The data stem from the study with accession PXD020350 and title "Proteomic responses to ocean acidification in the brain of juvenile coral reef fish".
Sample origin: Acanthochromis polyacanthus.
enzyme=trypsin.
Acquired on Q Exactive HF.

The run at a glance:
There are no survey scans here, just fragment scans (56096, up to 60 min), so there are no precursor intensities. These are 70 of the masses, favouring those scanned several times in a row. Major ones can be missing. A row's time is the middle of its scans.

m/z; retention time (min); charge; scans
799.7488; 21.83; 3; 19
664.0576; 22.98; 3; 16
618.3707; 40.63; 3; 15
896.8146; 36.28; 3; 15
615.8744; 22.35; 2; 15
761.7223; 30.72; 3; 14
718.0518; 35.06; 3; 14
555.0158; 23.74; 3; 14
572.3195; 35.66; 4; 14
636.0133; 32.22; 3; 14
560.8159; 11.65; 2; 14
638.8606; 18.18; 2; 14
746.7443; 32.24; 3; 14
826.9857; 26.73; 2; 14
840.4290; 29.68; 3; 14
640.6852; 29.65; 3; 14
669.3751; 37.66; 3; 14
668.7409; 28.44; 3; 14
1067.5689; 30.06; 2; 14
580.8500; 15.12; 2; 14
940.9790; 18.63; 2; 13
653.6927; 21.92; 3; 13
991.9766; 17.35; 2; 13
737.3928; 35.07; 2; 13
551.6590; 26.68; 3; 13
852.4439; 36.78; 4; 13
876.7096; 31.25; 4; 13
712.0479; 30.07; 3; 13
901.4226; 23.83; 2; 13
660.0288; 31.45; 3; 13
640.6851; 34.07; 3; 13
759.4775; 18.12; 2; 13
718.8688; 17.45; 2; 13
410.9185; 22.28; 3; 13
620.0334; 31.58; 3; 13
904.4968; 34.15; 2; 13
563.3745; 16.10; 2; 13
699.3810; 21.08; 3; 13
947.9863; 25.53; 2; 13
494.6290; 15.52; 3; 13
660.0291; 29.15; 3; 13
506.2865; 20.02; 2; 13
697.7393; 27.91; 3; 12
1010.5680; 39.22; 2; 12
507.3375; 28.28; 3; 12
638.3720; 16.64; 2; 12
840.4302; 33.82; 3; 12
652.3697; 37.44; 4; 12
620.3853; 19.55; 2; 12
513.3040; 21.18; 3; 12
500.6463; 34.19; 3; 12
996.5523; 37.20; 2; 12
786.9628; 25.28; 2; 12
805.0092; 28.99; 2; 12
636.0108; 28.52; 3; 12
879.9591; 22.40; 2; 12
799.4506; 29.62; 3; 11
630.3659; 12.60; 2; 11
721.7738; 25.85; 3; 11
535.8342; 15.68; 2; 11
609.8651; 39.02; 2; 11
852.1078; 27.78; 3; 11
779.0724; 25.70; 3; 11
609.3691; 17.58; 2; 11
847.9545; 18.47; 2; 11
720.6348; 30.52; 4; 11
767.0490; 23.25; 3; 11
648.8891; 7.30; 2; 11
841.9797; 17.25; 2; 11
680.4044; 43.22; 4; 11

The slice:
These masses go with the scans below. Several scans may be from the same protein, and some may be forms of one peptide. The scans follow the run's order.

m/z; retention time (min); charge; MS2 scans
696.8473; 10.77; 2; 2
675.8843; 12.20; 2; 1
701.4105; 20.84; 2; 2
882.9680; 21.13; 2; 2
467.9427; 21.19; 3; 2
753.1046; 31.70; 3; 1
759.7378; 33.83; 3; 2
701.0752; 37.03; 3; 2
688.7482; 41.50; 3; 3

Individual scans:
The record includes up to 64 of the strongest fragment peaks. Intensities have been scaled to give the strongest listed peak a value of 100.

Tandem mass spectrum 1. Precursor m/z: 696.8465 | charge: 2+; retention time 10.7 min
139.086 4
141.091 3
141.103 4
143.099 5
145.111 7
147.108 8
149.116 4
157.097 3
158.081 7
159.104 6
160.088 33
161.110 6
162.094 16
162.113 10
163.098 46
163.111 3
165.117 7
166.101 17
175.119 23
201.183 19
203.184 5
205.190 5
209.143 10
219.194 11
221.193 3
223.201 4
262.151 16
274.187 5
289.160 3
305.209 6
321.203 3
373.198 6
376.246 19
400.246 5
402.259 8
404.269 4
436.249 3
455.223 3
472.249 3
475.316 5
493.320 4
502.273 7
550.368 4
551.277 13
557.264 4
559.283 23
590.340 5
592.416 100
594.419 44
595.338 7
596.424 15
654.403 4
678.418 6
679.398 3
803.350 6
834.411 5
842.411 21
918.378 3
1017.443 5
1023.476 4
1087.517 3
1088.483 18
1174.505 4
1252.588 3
Fragment ions:
175.119 y1
472.249 y4
559.283 y5
803.350 y7
918.378 y8
1017.443 y9
376.246 b1
475.316 b2
590.340 b3
834.411 b5
455.223 y4-17
305.209 intact tag
Hits:
- (itraq8)-AVDEDSPAER	99%
From: Na(+)/H(+) exchange regulatory cofactor NHE-RF1 (NHERF1, A0A3Q1GPF9)

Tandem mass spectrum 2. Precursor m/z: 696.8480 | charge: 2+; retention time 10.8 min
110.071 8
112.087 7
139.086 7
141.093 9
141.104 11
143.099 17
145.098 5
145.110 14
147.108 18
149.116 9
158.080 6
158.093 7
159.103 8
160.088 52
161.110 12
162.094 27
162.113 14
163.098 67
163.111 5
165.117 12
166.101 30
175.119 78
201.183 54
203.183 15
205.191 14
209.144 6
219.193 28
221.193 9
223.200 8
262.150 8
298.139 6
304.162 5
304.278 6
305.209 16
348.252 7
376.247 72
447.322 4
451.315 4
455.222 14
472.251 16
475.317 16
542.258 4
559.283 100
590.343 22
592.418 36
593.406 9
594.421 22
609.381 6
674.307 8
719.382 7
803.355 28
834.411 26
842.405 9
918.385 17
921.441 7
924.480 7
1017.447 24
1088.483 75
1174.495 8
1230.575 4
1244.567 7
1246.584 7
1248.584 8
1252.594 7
Same precursor as scan 1 and at about the same time. The peaks in common include scan 1's b3, b5, y1, y4, y5, y7, y8 and y9.
Fragment ions:
175.119 y1
304.162 y2
472.251 y4
559.283 y5
674.307 y6
803.355 y7
918.385 y8
1017.447 y9
376.247 b1
475.317 b2
590.343 b3
719.382 b4
834.411 b5
921.441 b6
158.093 y1-17
455.222 y4-17
542.258 y5-17
348.252 a1
447.322 a2
298.139 internal-PAE
112.087 imm(R-17)
Hits:
- (itraq8)-AVDEDSPAER	99%
From: Na(+)/H(+) exchange regulatory cofactor NHE-RF1 (NHERF1, A0A3Q1GPF9)

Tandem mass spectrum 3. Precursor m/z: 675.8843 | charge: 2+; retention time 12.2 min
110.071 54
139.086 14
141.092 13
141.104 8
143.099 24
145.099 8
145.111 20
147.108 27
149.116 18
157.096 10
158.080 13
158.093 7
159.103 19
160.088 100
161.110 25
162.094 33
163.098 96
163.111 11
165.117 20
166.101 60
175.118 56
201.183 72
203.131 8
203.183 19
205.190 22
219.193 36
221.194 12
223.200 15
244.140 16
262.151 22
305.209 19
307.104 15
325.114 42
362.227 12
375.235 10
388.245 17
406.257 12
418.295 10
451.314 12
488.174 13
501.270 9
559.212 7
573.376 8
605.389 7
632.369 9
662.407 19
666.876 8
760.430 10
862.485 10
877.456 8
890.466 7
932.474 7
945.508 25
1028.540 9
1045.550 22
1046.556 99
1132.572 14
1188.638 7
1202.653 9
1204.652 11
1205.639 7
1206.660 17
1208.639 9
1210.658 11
Fragment ions:
175.118 y1
375.235 y3
632.369 y6
760.430 y7
945.508 y9
406.257 b1
877.456 b6
158.093 y1-17
1045.550 b8-18
1046.556 b8-17
666.876 precursor-18(2+)
305.209 intact tag
Hits:
- (itraq8)-TGQQSAVSIR	99%
From: Cold shock domain-containing protein E1 (A0A3Q1FA37)

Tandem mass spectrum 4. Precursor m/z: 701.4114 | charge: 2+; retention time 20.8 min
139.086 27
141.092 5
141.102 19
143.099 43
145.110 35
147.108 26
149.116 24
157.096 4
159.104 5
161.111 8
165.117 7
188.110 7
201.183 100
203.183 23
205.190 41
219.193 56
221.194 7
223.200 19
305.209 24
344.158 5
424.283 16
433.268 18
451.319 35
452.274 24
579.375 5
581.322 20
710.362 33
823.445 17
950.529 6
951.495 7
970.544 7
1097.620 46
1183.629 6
Fragment ions:
451.319 y1
950.529 y6
452.274 b1
581.322 b2
710.362 b3
951.495 b6
424.283 a1
305.209 intact tag
Hits:
- (itraq8)-FEEGALK(itraq8)	90%
From: Small nuclear RNA activating complex, polypeptide 5 (A0A3Q1H9U8)

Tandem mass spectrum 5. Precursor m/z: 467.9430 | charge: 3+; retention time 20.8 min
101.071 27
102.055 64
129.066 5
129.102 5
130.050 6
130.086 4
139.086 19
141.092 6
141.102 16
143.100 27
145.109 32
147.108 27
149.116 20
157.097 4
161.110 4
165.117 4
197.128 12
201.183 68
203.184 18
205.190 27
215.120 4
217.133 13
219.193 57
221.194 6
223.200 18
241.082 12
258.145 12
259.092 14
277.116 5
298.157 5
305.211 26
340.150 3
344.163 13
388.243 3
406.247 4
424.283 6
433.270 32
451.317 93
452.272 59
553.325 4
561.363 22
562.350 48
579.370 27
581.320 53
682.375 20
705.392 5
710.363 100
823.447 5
Same neutral mass as scan 4, at another charge and at about the same time. Shared peaks include that scan's b1, b2, b3 and y1.
Fragment ions:
451.317 y1
452.272 b1
581.320 b2
710.363 b3
424.283 a1
553.325 a2
682.375 a3
102.055 imm(E)
305.211 intact tag
Hits:
- (itraq8)-FEEGALK(itraq8)	85%
- another sequence or form	15%
From: Small nuclear RNA activating complex, polypeptide 5 (A0A3Q1H9U8)

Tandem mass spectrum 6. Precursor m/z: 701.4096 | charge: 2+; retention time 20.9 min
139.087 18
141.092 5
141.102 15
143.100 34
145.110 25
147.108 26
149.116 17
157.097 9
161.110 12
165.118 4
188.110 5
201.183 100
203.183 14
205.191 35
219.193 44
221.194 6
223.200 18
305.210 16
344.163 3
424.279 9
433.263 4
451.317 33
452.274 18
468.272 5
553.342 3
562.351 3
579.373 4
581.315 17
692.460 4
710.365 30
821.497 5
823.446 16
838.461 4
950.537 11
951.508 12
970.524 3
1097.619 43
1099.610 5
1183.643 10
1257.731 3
The same neutral mass as scan 5, at another charge and at about the same time. Shared peaks include that scan's b1, b2, b3 and y1.
Fragment ions:
451.317 y1
692.460 y4
821.497 y5
950.537 y6
452.274 b1
581.315 b2
710.365 b3
951.508 b6
424.279 a1
305.210 intact tag
Hits:
- (itraq8)-FEEGALK(itraq8)	98%
From: Small nuclear RNA activating complex, polypeptide 5 (A0A3Q1H9U8)

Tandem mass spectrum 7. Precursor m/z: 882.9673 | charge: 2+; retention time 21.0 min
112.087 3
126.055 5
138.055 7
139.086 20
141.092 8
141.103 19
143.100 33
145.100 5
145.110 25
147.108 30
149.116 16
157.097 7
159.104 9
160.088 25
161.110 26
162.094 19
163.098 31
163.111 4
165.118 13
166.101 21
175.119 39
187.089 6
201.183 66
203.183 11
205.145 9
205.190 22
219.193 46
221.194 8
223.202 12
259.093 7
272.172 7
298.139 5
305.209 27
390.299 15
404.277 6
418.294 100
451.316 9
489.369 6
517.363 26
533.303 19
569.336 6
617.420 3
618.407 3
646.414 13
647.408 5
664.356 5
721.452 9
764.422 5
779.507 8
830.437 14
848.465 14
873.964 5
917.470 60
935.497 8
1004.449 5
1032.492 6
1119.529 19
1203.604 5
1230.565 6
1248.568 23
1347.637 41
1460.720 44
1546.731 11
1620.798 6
Fragment ions:
175.119 y1
533.303 y5
830.437 y8
917.470 y9
1032.492 y10
1119.529 y11
1248.568 y12
1347.637 y13
418.294 b1
517.363 b2
646.414 b3
848.465 b5
935.497 b6
1230.565 y12-18
390.299 a1
489.369 a2
618.407 a3
873.964 precursor-18(2+)
298.139 internal-PAE
112.087 imm(R-17)
Hits:
- (itraq8)-LVESDSPAETSGLR	99%
From: Na(+)/H(+) exchange regulatory cofactor NHE-RF1 (NHERF1, A0A3Q1GPF9)

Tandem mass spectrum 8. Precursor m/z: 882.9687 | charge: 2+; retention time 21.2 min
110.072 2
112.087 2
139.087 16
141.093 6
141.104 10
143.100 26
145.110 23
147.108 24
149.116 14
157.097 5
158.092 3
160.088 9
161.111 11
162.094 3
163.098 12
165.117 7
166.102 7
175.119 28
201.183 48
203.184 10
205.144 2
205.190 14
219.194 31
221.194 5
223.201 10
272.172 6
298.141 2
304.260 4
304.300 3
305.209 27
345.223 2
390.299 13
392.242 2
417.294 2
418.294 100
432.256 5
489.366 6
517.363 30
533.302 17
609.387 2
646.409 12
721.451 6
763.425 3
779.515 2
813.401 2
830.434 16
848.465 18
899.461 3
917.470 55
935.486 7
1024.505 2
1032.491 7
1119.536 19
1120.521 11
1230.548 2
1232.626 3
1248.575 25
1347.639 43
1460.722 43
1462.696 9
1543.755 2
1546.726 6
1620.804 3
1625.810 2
The same precursor as scan 7 and at about the same time. The peaks in common include that scan's y1, y5, y8, y9, y10, y11, y12 and y13.
Fragment ions:
175.119 y1
345.223 y3
432.256 y4
533.302 y5
830.434 y8
917.470 y9
1032.491 y10
1119.536 y11
1248.575 y12
1347.639 y13
418.294 b1
517.363 b2
646.409 b3
848.465 b5
935.486 b6
1232.626 b9
158.092 y1-17
813.401 y8-17
899.461 y9-18
1230.548 y12-18
390.299 a1
489.366 a2
298.141 internal-PAE
112.087 imm(R-17)
305.209 intact tag
Hits:
- (itraq8)-LVESDSPAETSGLR	99%
From: Na(+)/H(+) exchange regulatory cofactor NHE-RF1 (NHERF1, A0A3Q1GPF9)

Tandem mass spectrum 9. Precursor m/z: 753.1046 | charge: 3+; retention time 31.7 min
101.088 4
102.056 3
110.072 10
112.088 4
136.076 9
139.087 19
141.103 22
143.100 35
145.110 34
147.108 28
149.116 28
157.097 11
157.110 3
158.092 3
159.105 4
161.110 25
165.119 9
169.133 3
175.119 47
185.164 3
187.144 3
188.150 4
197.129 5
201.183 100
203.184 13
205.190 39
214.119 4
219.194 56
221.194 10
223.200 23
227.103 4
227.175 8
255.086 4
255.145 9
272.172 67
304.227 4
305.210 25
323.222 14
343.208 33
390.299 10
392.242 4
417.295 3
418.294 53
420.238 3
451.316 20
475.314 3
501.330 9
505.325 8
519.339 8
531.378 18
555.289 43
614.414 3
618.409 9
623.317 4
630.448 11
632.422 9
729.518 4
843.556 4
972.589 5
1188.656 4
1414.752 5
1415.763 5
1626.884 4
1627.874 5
Fragment ions:
175.119 y1
972.589 y5
1188.656 y7
1414.752 y9
1627.874 y11
418.294 b1
531.378 b2
630.448 b3
729.518 b4
843.556 b5
158.092 y1-17
390.299 a1
102.056 imm(E)
112.088 imm(R-17)
305.210 intact tag
1415.763 y9 iso1
Hits:
- (itraq8)-LLVVNPETDAFFK(itraq8)R	90%
From: Na(+)/H(+) exchange regulatory cofactor NHE-RF1 (NHERF1, A0A3Q1GPF9)

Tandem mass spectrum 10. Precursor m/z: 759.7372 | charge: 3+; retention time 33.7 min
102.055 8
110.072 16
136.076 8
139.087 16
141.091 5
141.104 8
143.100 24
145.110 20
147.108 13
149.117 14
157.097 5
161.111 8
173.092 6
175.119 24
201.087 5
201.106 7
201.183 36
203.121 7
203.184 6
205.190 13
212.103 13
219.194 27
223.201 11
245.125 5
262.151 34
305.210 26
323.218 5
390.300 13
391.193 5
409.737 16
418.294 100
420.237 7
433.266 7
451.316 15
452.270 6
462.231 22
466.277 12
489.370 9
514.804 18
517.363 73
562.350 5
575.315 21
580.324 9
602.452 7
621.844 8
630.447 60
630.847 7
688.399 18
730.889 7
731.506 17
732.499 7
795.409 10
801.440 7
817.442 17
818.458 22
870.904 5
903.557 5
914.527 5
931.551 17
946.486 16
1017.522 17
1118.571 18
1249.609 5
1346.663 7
Fragment ions:
175.119 y1
262.151 y2
391.193 y3
462.231 y4
575.315 y5
688.399 y6
817.442 y7
946.486 y8
1017.522 y9
1118.571 y10
1249.609 y11
1346.663 y12
420.237 b1
409.737 b4(2+)
931.551 b5
466.277 b5(2+)
514.804 b6(2+)
580.324 b7(2+)
630.847 b8(2+)
730.889 b10(2+)
795.409 b11(2+)
245.125 y2-17
801.440 b4-17
914.527 b5-17
621.844 b8-18(2+)
903.557 a5
102.055 imm(E)
305.210 intact tag
Hits:
- (itraq8)-DRLELPMTAEELLAESR	99%
From: Pseudouridine-5'-phosphatase (A0A3Q1FE28)

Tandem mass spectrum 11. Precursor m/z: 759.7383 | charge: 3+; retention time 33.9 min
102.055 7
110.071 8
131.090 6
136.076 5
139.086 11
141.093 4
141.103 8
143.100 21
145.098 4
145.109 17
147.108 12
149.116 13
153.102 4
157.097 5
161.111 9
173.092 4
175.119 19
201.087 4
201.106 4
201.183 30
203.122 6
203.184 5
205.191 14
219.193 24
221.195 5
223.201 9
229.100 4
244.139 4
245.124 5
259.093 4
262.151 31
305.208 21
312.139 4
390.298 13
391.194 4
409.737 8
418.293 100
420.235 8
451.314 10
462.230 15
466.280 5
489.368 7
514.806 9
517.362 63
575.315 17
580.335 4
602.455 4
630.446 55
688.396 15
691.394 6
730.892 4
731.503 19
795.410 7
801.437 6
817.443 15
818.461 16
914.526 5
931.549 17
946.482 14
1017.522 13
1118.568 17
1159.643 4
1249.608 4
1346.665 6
The same precursor as scan 10 and at about the same time. Recurring here: that scan's y5, y6, y7, y8, y9, y10, y11 and y12.
Fragment ions:
175.119 y1
262.151 y2
391.194 y3
462.230 y4
575.315 y5
688.396 y6
817.443 y7
946.482 y8
1017.522 y9
1118.568 y10
1249.608 y11
1346.665 y12
420.235 b1
818.461 b4
409.737 b4(2+)
931.549 b5
466.280 b5(2+)
514.806 b6(2+)
1159.643 b7
730.892 b10(2+)
795.410 b11(2+)
244.139 y2-18
245.124 y2-17
801.437 b4-17
914.526 b5-17
102.055 imm(E)
Hits:
- (itraq8)-DRLELPMTAEELLAESR	99%
From: Pseudouridine-5'-phosphatase (A0A3Q1FE28)

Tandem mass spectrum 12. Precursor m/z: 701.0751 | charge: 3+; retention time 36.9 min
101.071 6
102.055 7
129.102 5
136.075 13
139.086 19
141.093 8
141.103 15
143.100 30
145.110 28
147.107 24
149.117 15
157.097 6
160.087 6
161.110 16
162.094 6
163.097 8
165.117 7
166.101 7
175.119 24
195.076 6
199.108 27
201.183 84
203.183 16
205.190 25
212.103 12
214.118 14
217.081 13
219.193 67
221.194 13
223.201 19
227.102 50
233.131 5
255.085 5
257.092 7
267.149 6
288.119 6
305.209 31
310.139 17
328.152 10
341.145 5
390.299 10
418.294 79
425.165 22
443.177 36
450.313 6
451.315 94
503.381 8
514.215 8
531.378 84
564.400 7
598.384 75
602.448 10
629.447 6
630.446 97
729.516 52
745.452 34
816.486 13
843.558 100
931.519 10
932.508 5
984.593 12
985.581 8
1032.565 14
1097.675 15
Against scan 9, the neutral mass is about 156.09 Da lighter. The peaks in common include that scan's b1, b2, b3, b4 and b5. Moved by the same mass: that scan's y5 to 816.486 (y4 here), y7 to 1032.565 (y6 here).
Fragment ions:
451.315 y1
598.384 y2
745.452 y3
816.486 y4
931.519 y5
1032.565 y6
418.294 b1
531.378 b2
630.446 b3
729.516 b4
843.558 b5
390.299 a1
503.381 a2
602.448 a3
199.108 internal-PE-28
212.103 internal-NP
214.118 internal-VN
217.081 internal-TD
227.102 internal-PE
288.119 internal-TDA
310.139 internal-PET-18
328.152 internal-PET
341.145 internal-NPE
443.177 internal-PETD
514.215 internal-PETDA
102.055 imm(E)
305.209 intact tag
Hits:
- (itraq8)-LLVVNPETDAFFK(itraq8)	99%
From: Na(+)/H(+) exchange regulatory cofactor NHE-RF1 (NHERF1, A0A3Q1GPF9)

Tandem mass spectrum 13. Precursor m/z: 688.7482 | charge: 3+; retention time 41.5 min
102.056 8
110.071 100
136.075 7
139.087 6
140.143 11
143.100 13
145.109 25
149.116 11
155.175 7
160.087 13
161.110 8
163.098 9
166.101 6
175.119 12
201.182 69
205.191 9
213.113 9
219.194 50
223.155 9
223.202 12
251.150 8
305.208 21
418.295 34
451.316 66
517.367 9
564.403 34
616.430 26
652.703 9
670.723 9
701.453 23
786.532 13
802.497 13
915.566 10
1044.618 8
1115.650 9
Fragment ions:
451.316 y1
564.403 y2
701.453 y3
802.497 y4
418.295 b1
517.367 b2
616.430 b3
786.532 b5
915.566 b6
1044.618 b7
1115.650 b8
223.155 internal-HI-28
251.150 internal-HI
102.056 imm(E)
110.071 imm(H)
305.208 intact tag
Hits:
- (itraq8)-LVVAVEEAFTHIK(itraq8)	99%
From: Vang-like protein (A0A3Q1G408)

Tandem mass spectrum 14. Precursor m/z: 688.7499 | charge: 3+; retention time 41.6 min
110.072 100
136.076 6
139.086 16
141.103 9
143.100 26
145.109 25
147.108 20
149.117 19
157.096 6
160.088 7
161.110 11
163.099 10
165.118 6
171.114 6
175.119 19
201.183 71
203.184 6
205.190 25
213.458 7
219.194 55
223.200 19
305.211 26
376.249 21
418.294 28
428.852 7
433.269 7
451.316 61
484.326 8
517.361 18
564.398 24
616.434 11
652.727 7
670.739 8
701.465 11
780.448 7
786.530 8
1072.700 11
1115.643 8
The same precursor as scan 13 and at about the same time. Shared peaks include that scan's b1, b2, b3, b5, b8, y1, y2 and y3.
Fragment ions:
451.316 y1
564.398 y2
701.465 y3
418.294 b1
517.361 b2
616.434 b3
786.530 b5
1115.643 b8
110.072 imm(H)
305.211 intact tag
Hits:
- (itraq8)-LVVAVEEAFTHIK(itraq8)	99%
From: Vang-like protein (A0A3Q1G408)

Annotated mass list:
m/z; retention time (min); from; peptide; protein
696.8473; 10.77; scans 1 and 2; (itraq8)-AVDEDSPAER; NHERF1
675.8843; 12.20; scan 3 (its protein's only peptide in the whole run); (itraq8)-TGQQSAVSIR; Cold shock domain-containing protein E1 (A0A3Q1FA37) (rests on one peptide)
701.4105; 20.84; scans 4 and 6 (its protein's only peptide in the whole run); (itraq8)-FEEGALK(itraq8); Small nuclear RNA activating complex, polypeptide 5 (A0A3Q1H9U8) (rests on one peptide)
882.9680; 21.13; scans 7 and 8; (itraq8)-LVESDSPAETSGLR; NHERF1
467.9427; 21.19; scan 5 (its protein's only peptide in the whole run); (itraq8)-FEEGALK(itraq8); Small nuclear RNA activating complex, polypeptide 5 (A0A3Q1H9U8) (rests on one peptide)
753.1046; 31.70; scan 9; (itraq8)-LLVVNPETDAFFK(itraq8)R; NHERF1
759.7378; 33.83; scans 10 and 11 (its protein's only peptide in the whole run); (itraq8)-DRLELPMTAEELLAESR; Pseudouridine-5'-phosphatase (A0A3Q1FE28) (rests on one peptide)
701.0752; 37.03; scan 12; (itraq8)-LLVVNPETDAFFK(itraq8); NHERF1
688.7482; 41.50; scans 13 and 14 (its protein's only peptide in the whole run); (itraq8)-LVVAVEEAFTHIK(itraq8); Vang-like protein (A0A3Q1G408) (rests on one peptide)

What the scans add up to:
- Scans 1, 2, 7, 8, 9 and 12: 4 peptides of Na(+)/H(+) exchange regulatory cofactor NHE-RF1 (NHERF1, A0A3Q1GPF9). These scans cover residues 39-52, 256-265 and 303-316 of its 427 residues.